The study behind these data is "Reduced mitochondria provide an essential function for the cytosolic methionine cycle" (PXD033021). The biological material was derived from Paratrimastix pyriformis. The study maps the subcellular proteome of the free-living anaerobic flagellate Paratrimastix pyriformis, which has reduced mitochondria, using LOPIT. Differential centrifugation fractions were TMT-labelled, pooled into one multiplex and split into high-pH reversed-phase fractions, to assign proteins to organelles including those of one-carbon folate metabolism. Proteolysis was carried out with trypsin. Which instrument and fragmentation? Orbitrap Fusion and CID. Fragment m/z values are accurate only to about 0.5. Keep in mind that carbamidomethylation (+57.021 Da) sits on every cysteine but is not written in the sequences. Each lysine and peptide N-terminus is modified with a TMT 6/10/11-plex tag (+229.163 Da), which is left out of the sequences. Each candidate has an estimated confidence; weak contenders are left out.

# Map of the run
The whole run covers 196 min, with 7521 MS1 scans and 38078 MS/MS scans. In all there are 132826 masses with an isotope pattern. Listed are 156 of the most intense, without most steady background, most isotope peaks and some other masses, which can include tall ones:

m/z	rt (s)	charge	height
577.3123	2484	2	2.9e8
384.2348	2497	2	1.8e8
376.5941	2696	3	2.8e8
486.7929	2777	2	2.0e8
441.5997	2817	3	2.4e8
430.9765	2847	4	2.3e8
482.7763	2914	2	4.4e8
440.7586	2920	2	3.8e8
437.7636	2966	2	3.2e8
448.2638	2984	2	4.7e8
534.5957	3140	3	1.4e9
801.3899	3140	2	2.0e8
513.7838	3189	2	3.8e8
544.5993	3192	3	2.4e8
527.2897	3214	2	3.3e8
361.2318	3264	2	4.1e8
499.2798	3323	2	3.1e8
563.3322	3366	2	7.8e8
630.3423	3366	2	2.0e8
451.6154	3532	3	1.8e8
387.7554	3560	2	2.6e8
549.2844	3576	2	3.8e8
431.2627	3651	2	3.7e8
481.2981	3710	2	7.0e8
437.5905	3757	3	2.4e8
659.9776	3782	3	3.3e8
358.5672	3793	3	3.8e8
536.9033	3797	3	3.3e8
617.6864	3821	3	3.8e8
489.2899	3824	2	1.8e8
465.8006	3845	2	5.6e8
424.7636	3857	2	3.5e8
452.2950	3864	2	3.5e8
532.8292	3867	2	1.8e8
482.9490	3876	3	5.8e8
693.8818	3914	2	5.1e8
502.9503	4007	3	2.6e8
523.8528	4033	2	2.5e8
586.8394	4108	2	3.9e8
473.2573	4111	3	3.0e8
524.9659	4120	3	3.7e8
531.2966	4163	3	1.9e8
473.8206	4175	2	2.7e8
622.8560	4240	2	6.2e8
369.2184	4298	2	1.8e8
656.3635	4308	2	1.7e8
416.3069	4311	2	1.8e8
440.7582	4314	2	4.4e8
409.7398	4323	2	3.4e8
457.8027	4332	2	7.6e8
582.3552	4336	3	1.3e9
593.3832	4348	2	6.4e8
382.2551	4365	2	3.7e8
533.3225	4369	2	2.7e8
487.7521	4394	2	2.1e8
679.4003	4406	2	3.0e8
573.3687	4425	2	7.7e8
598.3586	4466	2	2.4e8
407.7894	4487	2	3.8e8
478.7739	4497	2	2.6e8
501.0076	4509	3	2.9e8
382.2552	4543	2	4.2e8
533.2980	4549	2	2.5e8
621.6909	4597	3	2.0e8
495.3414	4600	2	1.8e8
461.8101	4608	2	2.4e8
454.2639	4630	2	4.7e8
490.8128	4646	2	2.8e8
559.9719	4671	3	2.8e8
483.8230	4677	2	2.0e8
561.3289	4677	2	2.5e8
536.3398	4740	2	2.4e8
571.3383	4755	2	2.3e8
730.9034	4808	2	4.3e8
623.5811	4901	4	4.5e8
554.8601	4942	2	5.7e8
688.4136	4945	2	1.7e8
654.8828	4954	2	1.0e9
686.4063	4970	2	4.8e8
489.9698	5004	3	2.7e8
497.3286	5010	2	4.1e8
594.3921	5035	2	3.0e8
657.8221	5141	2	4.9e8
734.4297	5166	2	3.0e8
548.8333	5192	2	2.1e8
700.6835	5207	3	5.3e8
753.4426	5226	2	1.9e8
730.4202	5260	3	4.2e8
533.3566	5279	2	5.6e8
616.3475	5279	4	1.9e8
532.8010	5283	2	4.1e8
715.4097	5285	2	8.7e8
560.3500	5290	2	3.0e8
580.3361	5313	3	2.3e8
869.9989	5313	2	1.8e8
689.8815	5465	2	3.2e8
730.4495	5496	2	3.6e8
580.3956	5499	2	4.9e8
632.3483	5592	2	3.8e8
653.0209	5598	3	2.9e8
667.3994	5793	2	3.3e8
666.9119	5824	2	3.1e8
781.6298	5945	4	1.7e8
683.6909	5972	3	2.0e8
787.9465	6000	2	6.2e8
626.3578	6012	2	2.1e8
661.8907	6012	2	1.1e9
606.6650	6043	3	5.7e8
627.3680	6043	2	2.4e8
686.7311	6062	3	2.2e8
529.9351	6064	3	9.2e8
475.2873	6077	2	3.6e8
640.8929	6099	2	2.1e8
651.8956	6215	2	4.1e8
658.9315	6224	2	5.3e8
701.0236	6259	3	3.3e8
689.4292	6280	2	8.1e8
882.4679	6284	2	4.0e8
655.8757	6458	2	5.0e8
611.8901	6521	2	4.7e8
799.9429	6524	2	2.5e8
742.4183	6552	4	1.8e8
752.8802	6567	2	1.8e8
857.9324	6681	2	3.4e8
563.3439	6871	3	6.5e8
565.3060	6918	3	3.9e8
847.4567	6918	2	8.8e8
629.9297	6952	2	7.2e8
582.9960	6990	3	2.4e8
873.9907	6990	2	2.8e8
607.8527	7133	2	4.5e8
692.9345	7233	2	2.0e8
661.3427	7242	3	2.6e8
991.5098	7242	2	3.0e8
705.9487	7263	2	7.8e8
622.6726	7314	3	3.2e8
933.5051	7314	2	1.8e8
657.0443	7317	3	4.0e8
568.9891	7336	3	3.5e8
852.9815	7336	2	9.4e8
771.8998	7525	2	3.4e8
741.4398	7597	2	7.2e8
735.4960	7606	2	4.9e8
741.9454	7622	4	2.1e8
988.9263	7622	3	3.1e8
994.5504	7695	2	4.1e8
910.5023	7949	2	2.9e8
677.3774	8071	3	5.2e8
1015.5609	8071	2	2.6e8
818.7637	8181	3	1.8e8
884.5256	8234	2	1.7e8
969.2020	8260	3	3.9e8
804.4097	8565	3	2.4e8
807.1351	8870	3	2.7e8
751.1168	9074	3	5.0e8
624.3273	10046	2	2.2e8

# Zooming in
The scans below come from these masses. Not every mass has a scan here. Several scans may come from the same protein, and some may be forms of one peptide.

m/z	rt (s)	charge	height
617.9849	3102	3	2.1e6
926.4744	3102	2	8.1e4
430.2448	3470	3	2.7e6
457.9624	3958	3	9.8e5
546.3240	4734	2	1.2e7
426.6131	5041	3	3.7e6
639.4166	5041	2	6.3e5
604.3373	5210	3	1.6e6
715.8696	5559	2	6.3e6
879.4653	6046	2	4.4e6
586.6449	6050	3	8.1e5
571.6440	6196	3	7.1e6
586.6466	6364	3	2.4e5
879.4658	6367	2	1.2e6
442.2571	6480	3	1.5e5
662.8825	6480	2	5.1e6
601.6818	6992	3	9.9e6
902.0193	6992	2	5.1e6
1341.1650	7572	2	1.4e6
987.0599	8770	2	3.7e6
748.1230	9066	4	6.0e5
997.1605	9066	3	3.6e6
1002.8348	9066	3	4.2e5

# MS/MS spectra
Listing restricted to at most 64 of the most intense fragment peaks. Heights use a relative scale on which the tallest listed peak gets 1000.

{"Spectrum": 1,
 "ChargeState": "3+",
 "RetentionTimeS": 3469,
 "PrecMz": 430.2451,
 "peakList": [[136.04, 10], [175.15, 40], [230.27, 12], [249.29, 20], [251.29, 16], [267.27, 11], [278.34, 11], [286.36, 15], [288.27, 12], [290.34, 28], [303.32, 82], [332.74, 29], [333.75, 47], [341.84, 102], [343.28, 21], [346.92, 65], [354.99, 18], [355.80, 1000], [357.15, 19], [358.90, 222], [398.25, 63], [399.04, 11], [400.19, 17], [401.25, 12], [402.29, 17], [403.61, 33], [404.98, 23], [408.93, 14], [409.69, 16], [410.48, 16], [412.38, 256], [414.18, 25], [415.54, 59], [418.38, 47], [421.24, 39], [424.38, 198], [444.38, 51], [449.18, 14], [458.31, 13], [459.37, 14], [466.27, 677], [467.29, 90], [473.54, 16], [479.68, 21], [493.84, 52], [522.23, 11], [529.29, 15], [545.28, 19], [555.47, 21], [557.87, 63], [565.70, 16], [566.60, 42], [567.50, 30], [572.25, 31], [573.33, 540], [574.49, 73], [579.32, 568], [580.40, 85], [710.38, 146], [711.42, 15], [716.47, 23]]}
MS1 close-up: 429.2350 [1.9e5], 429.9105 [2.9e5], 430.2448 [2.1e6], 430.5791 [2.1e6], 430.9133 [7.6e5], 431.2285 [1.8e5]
Marked peaks: 175.15 = y1+; 290.34 = y4++; 303.32 = y2+; 343.28 = b1+; 355.80 = b4++; 358.90 = y5++; 412.38 = b5++; 424.38 = parent-H2O+++; 444.38 = b2+; 466.27 = y3+; 467.29 = y3+ iso1; 493.84 = b6++; 557.87 = b7++; 573.33 = b3+; 574.49 = b3+ iso1; 579.32 = y4+; 580.40 = y4+ iso1; 710.38 = b4+; 711.42 = b4+ iso1; 716.47 = y5+
Leading candidate: LTEHLYQR
Est. probability: 0.99
Protein: valine--tRNA ligase (PAPYR_5117, A0ABQ8UM49)

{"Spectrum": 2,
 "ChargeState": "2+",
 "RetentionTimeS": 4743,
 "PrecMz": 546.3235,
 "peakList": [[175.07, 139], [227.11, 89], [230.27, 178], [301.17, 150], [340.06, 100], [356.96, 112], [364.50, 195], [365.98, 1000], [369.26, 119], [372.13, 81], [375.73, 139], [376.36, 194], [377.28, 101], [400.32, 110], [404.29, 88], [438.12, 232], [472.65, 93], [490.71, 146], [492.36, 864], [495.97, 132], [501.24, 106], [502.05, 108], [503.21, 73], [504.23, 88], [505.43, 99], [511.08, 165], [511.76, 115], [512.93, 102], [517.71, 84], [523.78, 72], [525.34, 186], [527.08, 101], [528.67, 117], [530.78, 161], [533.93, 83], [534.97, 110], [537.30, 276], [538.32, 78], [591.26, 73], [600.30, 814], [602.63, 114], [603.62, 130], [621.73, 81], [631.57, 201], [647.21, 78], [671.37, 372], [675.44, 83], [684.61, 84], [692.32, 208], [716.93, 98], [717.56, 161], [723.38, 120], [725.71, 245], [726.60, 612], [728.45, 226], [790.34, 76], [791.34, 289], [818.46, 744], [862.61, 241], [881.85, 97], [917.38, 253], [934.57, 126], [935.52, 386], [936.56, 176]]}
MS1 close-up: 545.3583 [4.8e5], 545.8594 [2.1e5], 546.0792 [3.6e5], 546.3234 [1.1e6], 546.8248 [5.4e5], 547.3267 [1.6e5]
Marked peaks: 175.07 = y1+; 301.17 = b1+; 400.32 = b2+; 492.36 = y4+; 537.30 = parent-H2O++; 600.30 = b4+; 671.37 = b5+; 692.32 = y6+; 790.34 = a6+; 791.34 = y7+; 818.46 = b6+
Leading candidate: AVAEAFVR
Est. probability: 0.98
Protein: valine--tRNA ligase (PAPYR_5117, A0ABQ8UM49)

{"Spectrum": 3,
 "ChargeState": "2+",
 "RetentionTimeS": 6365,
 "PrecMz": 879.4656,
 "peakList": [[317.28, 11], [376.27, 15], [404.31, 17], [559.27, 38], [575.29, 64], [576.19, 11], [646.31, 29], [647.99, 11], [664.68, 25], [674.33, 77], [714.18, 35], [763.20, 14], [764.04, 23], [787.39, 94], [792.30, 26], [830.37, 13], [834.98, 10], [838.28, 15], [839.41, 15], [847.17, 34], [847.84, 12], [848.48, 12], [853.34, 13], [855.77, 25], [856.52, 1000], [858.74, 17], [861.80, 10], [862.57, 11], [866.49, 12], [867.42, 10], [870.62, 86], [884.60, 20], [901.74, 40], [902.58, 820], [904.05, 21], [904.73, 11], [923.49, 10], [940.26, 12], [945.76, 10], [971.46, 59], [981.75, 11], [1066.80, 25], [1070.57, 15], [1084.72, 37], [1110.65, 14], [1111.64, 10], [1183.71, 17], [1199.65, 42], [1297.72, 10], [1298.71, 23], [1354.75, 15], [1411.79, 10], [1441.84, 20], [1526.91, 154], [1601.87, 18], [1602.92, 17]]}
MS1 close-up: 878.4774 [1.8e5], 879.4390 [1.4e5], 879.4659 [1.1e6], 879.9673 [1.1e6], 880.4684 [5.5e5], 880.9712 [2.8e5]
Marked peaks: 559.27 = y5+; 575.29 = b4+; 576.19 = b4+ iso1; 646.31 = a5+; 674.33 = b5+; 787.39 = b6+; 856.52 = y8+; 870.62 = parent-H2O++; 884.60 = b7-H2O+; 902.58 = b7+; 971.46 = y9+; 1084.72 = y10+; 1199.65 = b10+; 1298.71 = b11+; 1526.91 = b13+
Leading candidate: SSGNVIDPAEVIN[Deamidated]GR
Est. probability: 0.99
Protein: valine--tRNA ligase (PAPYR_5117, A0ABQ8UM49)

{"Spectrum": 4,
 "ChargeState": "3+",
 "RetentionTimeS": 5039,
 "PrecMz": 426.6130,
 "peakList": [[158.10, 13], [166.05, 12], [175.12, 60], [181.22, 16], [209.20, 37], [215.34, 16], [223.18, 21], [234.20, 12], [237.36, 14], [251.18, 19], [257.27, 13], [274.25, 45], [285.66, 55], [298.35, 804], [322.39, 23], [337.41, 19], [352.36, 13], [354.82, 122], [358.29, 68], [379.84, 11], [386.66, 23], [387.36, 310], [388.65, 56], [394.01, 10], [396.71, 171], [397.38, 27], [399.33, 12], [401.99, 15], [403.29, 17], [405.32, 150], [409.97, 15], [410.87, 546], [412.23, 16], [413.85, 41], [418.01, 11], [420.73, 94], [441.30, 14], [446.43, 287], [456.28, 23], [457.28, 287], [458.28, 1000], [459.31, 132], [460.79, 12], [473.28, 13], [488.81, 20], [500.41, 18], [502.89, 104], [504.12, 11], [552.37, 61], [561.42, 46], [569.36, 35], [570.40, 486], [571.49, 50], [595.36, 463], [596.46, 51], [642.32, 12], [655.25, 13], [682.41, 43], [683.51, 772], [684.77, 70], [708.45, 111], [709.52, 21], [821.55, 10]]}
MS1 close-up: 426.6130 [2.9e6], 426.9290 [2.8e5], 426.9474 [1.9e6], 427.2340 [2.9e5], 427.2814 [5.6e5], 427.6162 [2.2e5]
Marked peaks: 175.12 = y1+; 274.25 = y2+; 298.35 = y5++; 354.82 = y6++; 358.29 = b1+; 387.36 = y3+; 410.87 = b5++; 420.73 = parent-H2O+++; 446.43 = b6++; 457.28 = b2+; 458.28 = y4+; 459.31 = y4+ iso1; 502.89 = b7++; 570.40 = b3+; 571.49 = b3+ iso1; 595.36 = y5+; 596.46 = y5+ iso1; 683.51 = b4+; 708.45 = y6+; 709.52 = y6+ iso1
Leading candidate: QVLLHALVR
Est. probability: 0.99
Protein: valine--tRNA ligase (PAPYR_5117, A0ABQ8UM49)

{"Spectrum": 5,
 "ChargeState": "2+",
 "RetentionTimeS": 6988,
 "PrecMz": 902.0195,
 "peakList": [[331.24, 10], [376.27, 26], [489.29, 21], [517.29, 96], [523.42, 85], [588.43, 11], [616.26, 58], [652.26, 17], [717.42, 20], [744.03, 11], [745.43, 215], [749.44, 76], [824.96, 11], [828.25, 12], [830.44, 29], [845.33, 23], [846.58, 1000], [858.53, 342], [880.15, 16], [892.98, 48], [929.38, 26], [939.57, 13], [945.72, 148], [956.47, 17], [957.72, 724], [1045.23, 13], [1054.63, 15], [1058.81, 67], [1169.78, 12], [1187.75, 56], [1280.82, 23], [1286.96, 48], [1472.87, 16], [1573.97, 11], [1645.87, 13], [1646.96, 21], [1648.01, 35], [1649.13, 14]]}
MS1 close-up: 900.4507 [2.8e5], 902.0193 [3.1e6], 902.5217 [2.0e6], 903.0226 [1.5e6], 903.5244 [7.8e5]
Marked peaks: 331.24 = b1+; 376.27 = y1+; 489.29 = a3+; 517.29 = b3+; 523.42 = y2+; 616.26 = b4+; 745.43 = b5+; 749.44 = y4+; 830.44 = a6+; 846.58 = y5+; 858.53 = b6+; 892.98 = parent-H2O++; 939.57 = b7-H2O+; 945.72 = y6+; 957.72 = b7+; 1054.63 = b8+; 1058.81 = y7+; 1169.78 = y8-H2O+; 1187.75 = y8+; 1280.82 = b10+; 1286.96 = y9+
Leading candidate: TGEVEIVPPEFK
Est. probability: 0.99
Protein: valine--tRNA ligase (PAPYR_5117, A0ABQ8UM49)

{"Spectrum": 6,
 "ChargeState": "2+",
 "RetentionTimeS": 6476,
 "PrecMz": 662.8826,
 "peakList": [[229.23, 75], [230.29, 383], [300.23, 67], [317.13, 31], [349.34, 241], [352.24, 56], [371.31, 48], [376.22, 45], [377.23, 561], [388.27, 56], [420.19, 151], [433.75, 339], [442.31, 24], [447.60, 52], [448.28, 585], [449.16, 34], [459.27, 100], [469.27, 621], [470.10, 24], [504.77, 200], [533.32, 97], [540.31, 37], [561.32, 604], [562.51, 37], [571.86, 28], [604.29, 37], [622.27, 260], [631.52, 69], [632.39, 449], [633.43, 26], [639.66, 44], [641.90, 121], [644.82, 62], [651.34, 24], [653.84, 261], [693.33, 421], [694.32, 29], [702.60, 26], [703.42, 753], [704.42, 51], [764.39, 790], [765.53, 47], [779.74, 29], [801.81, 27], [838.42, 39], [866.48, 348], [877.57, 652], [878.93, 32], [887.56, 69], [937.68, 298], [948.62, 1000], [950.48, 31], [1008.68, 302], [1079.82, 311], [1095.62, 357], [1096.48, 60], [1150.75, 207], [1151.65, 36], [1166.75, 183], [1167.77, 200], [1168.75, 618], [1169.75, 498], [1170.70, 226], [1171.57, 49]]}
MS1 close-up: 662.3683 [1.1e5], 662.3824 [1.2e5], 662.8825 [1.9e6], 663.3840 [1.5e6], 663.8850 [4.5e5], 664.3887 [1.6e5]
Marked peaks: 230.29 = y5++; 300.23 = y3-NH3+; 317.13 = y3+; 349.34 = a1+; 377.23 = b1+; 388.27 = y4+; 420.19 = a2+; 442.31 = y5-NH3+; 448.28 = b2+; 449.16 = b2+ iso1; 459.27 = y5+; 533.32 = a3+; 561.32 = b3+; 562.51 = b3+ iso1; 622.27 = y6+; 632.39 = b4+; 633.43 = b4+ iso1; 653.84 = parent-H2O++; 693.33 = y7+; 694.32 = y7+ iso1; 703.42 = b5+; 704.42 = b5+ iso1; 764.39 = y8+; 765.53 = y8+ iso1; 866.48 = b6+; 877.57 = y9+; 937.68 = b7+; 948.62 = y10+; 1008.68 = b8+; 1150.75 = b10+; 1151.65 = b10+ iso1
Leading candidate: FALAAYAAAAR
Est. probability: 0.99
Protein: valine--tRNA ligase (PAPYR_5117, A0ABQ8UM49)

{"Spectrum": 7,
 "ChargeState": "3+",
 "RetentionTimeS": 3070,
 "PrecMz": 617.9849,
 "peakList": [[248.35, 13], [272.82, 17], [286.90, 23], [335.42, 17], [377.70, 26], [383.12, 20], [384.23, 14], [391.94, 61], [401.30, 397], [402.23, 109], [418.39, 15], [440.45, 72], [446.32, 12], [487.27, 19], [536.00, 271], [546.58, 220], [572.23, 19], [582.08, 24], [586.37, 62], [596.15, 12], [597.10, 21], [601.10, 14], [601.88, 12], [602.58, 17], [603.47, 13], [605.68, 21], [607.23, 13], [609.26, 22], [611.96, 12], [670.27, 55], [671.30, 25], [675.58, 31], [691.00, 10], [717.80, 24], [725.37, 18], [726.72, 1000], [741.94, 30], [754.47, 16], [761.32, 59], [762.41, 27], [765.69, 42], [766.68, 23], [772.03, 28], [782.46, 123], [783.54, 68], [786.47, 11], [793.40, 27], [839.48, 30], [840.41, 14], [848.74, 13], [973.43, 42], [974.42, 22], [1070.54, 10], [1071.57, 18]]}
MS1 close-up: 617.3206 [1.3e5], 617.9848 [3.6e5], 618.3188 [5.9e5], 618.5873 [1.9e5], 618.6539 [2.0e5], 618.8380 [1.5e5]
Marked peaks: 383.12 = y3-H2O+; 391.94 = b5++; 401.30 = y3+; 402.23 = y3+ iso1; 440.45 = b6++; 536.00 = y10++; 546.58 = b8++; 582.08 = b9++; 726.72 = b12++; 761.32 = y7+; 762.41 = y7+ iso1; 782.46 = b5+; 783.54 = b5+ iso1; 839.48 = b14++; 973.43 = y9+; 974.42 = y9+ iso1
Leading candidate: RGEPLPPDASSDPER
Est. probability: 0.99
Protein: valine--tRNA ligase (PAPYR_5117, A0ABQ8UM49)

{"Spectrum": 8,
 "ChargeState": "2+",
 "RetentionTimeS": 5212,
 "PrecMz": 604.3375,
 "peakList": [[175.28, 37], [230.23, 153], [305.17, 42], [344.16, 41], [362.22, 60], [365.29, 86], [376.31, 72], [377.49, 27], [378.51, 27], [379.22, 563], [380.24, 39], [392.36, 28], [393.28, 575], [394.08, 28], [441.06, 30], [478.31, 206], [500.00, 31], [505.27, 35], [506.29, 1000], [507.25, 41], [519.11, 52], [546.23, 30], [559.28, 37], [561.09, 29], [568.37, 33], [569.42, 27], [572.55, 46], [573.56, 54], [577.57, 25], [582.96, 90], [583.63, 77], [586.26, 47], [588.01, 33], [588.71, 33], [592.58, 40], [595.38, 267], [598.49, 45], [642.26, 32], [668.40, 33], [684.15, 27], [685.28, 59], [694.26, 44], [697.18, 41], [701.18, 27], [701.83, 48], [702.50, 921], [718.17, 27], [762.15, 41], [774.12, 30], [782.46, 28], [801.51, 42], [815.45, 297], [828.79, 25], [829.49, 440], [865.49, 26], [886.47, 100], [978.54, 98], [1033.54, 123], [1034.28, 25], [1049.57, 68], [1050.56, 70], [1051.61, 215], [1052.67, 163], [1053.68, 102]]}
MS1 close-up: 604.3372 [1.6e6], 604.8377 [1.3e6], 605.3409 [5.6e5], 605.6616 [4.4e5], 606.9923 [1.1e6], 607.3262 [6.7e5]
Marked peaks: 305.17 = y2-NH3+; 362.22 = y3-NH3+; 365.29 = a1+; 379.22 = y3+; 380.24 = y3+ iso1; 393.28 = b1+; 394.08 = b1+ iso1; 478.31 = a2+; 506.29 = b2+; 507.25 = b2+ iso1; 595.38 = parent-H2O++; 702.50 = y6+; 801.51 = a5+; 815.45 = y7+; 829.49 = b5+; 886.47 = b6+; 1033.54 = b7+
Leading candidate: YIPPEGFR
Est. probability: 0.70
Protein: valine--tRNA ligase (PAPYR_5117, A0ABQ8UM49), if the peptide is right

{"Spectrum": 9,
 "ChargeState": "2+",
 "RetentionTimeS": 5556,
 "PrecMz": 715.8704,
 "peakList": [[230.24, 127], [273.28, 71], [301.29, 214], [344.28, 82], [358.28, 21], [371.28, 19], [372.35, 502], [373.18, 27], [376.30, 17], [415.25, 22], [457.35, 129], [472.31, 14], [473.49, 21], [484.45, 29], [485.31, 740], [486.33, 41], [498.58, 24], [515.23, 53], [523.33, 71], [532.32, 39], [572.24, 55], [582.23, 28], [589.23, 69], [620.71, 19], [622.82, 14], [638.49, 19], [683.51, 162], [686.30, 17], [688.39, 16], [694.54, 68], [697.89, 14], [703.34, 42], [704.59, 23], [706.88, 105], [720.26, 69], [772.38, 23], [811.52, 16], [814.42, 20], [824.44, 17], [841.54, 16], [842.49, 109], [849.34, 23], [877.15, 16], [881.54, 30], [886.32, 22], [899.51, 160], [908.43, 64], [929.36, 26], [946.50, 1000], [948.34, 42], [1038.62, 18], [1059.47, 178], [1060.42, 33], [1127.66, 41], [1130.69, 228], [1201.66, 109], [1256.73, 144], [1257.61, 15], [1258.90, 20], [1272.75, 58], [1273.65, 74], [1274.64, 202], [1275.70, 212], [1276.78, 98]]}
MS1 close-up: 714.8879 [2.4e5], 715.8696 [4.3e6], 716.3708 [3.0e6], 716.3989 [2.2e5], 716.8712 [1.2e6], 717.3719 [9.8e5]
Marked peaks: 273.28 = a1+; 301.29 = b1+; 344.28 = a2+; 372.35 = b2+; 373.18 = b2+ iso1; 457.35 = a3+; 485.31 = b3+; 486.33 = b3+ iso1; 515.23 = y4-NH3+; 532.32 = y4+; 572.24 = y5-NH3+; 582.23 = b4+; 589.23 = y5+; 683.51 = a5+; 703.34 = y6-NH3+; 706.88 = parent-H2O++; 720.26 = y6+; 814.42 = a6+; 842.49 = b6+; 849.34 = y7+; 881.54 = b7-H2O+; 899.51 = b7+; 929.36 = y8-NH3+; 946.50 = y8+; 1059.47 = y9+; 1060.42 = y9+ iso1; 1127.66 = b9+; 1130.69 = y10+; 1256.73 = b10+; 1257.61 = b10+ iso1
Leading candidate: AALPEMGPMER
Est. probability: 0.99
Protein: valine--tRNA ligase (PAPYR_5117, A0ABQ8UM49)

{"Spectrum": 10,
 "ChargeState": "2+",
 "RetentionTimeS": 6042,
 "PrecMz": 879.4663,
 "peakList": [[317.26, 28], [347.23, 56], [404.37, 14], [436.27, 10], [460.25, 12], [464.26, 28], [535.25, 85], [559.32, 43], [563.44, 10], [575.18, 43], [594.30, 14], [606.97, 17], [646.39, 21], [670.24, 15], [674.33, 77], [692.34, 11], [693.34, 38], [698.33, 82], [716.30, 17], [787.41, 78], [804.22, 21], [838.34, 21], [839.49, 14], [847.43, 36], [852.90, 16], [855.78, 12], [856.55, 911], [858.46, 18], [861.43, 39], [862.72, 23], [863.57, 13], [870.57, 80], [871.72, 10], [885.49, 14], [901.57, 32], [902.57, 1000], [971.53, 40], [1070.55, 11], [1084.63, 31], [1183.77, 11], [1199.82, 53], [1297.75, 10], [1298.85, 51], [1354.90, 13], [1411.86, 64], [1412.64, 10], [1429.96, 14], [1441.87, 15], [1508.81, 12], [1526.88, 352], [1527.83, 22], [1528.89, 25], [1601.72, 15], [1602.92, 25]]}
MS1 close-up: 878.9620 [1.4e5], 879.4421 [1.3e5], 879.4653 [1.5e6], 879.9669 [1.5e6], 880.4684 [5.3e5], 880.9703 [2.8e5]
Same precursor as scan 3, but 5 min earlier. Recurring here: scan 3's b7+, b10+, b11+, b13+, y5+, y8+, y9+ and y10+.
Marked peaks: 317.26 = b1+; 347.23 = y3+; 559.32 = y5+; 646.39 = a5+; 674.33 = b5+; 787.41 = b6+; 856.55 = y8+; 870.57 = parent-H2O++; 902.57 = b7+; 971.53 = y9+; 1084.63 = y10+; 1199.82 = b10+; 1298.85 = b11+; 1411.86 = b12+; 1508.81 = b13-H2O+; 1526.88 = b13+; 1527.83 = b13+ iso1
Leading candidate: SSGNVIDPAEVIN[Deamidated]GR
Est. probability: 0.99
Protein: valine--tRNA ligase (PAPYR_5117, A0ABQ8UM49)

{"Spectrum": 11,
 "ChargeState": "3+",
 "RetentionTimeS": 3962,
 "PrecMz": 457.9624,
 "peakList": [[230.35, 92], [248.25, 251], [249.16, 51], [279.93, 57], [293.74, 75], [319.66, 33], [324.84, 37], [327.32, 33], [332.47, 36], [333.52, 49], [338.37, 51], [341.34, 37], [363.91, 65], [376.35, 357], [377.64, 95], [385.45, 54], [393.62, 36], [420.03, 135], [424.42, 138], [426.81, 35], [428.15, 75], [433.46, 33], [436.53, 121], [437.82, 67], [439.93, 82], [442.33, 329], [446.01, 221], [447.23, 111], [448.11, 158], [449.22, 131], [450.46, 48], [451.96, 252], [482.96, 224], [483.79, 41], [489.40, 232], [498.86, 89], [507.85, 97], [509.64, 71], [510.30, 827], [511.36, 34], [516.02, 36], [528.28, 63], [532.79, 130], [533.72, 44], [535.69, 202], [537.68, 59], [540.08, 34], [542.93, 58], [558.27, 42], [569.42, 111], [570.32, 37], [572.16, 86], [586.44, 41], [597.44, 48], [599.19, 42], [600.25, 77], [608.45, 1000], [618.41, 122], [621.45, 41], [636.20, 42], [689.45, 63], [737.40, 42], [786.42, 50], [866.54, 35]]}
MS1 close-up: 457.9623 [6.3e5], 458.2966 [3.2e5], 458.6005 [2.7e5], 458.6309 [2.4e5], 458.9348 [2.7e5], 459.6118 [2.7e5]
Marked peaks: 376.35 = y1+; 377.64 = b5++; 442.33 = b6++; 451.96 = parent-H2O+++; 489.40 = y2+; 498.86 = b7++; 569.42 = b3-NH3+; 570.32 = b3-NH3+ iso1; 586.44 = b3+; 618.41 = y3+; 689.45 = y4+; 786.42 = y5+
Leading candidate: RLSPAELK
Est. probability: 0.99
Protein: valine--tRNA ligase (PAPYR_5117, A0ABQ8UM49)

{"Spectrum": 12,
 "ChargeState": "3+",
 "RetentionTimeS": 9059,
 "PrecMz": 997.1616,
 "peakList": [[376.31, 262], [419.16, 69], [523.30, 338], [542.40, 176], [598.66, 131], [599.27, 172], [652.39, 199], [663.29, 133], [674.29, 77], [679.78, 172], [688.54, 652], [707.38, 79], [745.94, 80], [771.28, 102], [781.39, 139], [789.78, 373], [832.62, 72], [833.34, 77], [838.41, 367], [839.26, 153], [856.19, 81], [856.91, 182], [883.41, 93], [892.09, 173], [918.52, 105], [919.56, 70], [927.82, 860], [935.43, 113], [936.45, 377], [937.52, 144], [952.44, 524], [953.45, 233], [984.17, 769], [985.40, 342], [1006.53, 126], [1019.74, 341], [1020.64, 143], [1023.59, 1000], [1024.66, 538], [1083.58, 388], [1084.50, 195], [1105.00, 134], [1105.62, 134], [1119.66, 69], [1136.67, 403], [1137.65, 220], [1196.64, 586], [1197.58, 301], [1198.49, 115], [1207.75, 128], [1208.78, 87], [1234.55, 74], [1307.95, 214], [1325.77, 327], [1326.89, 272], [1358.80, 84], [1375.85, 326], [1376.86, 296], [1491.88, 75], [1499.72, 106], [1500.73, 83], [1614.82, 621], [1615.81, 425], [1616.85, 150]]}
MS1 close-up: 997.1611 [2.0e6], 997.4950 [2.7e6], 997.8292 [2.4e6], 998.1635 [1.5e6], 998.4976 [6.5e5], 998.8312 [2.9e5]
Marked peaks: 376.31 = y1+; 523.30 = y2+; 542.40 = b7++; 652.39 = y3+; 674.29 = b4+; 688.54 = y11++; 745.94 = y12++; 781.39 = y4+; 789.78 = y13++; 833.34 = y14++; 838.41 = y5+; 839.26 = y5+ iso1; 892.09 = b14++; 918.52 = b6-H2O+ or b15-H2O++; 927.82 = b15++; 935.43 = y6-NH3+; 936.45 = b6+; 937.52 = b6+ iso1; 952.44 = y6+; 953.45 = y6+ iso1; 984.17 = b16++; 1006.53 = y7-NH3+; 1019.74 = b17++; 1023.59 = y7+; 1024.66 = y7+ iso1; 1083.58 = b7+; 1084.50 = b7+ iso1; 1105.00 = b19++; 1119.66 = y8-NH3+; 1136.67 = y8+; 1137.65 = y8+ iso1; 1196.64 = b8+; 1197.58 = b8+ iso1; 1207.75 = y9+; 1208.78 = y9+ iso1; 1234.55 = b21++; 1307.95 = b22++; 1325.77 = b9+; 1326.89 = b9+ iso1; 1358.80 = y11-NH3+; 1375.85 = y11+; 1376.86 = y11+ iso1; 1499.72 = b11+; 1500.73 = b11+ iso1; 1614.82 = b12+; 1615.81 = b12+ iso1
Leading candidate: NQMADFFIESSDPAAIANGEEFK
Est. probability: 0.99
Protein: valine--tRNA ligase (PAPYR_5117, A0ABQ8UM49)

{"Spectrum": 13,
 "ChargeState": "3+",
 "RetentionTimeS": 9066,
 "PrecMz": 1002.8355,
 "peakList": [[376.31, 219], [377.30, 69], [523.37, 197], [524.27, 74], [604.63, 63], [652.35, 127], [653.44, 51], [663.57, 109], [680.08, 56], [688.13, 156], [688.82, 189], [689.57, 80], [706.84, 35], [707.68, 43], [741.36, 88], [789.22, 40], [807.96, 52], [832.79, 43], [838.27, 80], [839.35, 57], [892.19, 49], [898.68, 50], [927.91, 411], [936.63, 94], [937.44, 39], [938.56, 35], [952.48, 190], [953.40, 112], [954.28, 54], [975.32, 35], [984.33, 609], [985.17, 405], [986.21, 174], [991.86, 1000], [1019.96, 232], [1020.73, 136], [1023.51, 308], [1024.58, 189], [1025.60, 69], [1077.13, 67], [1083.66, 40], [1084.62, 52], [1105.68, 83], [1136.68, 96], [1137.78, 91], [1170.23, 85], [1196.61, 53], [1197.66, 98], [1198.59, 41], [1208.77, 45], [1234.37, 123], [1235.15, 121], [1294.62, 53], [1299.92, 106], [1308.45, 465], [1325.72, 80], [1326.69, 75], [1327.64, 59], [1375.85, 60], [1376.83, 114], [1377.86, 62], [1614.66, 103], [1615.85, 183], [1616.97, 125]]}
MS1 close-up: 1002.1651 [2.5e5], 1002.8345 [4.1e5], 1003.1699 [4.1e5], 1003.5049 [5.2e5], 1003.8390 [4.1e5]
Marked peaks: 376.31 = y1+; 377.30 = y1+ iso1; 523.37 = y2+; 524.27 = y2+ iso1; 652.35 = y3+; 653.44 = y3+ iso1; 680.08 = y11-H2O++; 688.82 = y11++; 952.48 = b6+; 953.40 = b6+ iso1; 991.86 = b16++; 1024.58 = y7+; 1025.60 = y7+ iso1; 1208.77 = y9+; 1376.83 = y11+; 1377.86 = y11+ iso1
Leading candidate: NQM[Oxidation]ADFFIESSDPAAIAN[Deamidated]GEEFK
Est. probability: 0.40
Lower-ranked matches: NQMADFFIESSDP[Oxidation]AAIANGEEFK via the M+1 peak, probability 0.25; NQM[Oxidation]ADFFIESSDPAAIANGEEFK via the M+1 peak, probability 0.20
Protein: valine--tRNA ligase (PAPYR_5117, A0ABQ8UM49)

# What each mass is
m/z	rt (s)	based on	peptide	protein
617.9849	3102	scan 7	RGEPLPPDASSDPER	valine--tRNA ligase (A0ABQ8UM49)
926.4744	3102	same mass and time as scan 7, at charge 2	RGEPLPPDASSDPER	valine--tRNA ligase (A0ABQ8UM49)
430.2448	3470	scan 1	LTEHLYQR	valine--tRNA ligase (A0ABQ8UM49)
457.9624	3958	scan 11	RLSPAELK	valine--tRNA ligase (A0ABQ8UM49)
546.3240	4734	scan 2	AVAEAFVR	valine--tRNA ligase (A0ABQ8UM49)
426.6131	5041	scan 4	QVLLHALVR	valine--tRNA ligase (A0ABQ8UM49)
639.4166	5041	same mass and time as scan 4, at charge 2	QVLLHALVR	valine--tRNA ligase (A0ABQ8UM49)
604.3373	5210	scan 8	YIPPEGFR (uncertain)	valine--tRNA ligase (A0ABQ8UM49), if the peptide is right
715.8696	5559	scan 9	AALPEMGPMER	valine--tRNA ligase (A0ABQ8UM49)
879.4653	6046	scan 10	SSGNVIDPAEVIN[Deamidated]GR	valine--tRNA ligase (A0ABQ8UM49)
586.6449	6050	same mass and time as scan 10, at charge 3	SSGNVIDPAEVIN[Deamidated]GR	valine--tRNA ligase (A0ABQ8UM49)
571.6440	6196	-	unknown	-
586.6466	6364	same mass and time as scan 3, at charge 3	SSGNVIDPAEVIN[Deamidated]GR	valine--tRNA ligase (A0ABQ8UM49)
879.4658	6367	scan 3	SSGNVIDPAEVIN[Deamidated]GR	valine--tRNA ligase (A0ABQ8UM49)
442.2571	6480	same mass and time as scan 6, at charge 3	FALAAYAAAAR	valine--tRNA ligase (A0ABQ8UM49)
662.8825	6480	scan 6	FALAAYAAAAR	valine--tRNA ligase (A0ABQ8UM49)
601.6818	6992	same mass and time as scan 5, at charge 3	TGEVEIVPPEFK	valine--tRNA ligase (A0ABQ8UM49)
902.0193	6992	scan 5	TGEVEIVPPEFK	valine--tRNA ligase (A0ABQ8UM49)
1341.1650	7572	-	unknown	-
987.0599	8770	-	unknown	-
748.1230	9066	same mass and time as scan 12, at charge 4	NQMADFFIESSDPAAIANGEEFK	valine--tRNA ligase (A0ABQ8UM49)
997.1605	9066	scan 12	NQMADFFIESSDPAAIANGEEFK	valine--tRNA ligase (A0ABQ8UM49)
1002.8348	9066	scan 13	NQM[Oxidation]ADFFIESSDPAAIAN[Deamidated]GEEFK (modification uncertain)	valine--tRNA ligase (A0ABQ8UM49)

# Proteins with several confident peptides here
- Scans 1, 2, 3, 4, 5, 6, 7, 9, 10, 11, 12 and 13: 10 peptides of valine--tRNA ligase (PAPYR_5117, A0ABQ8UM49). These scans cover residues 175-182, 432-443, 489-503, 598-606, 616-630, 685-695, 732-750, 846-853 and 907-929 of its 1315 residues. Scan 8 may belong here too.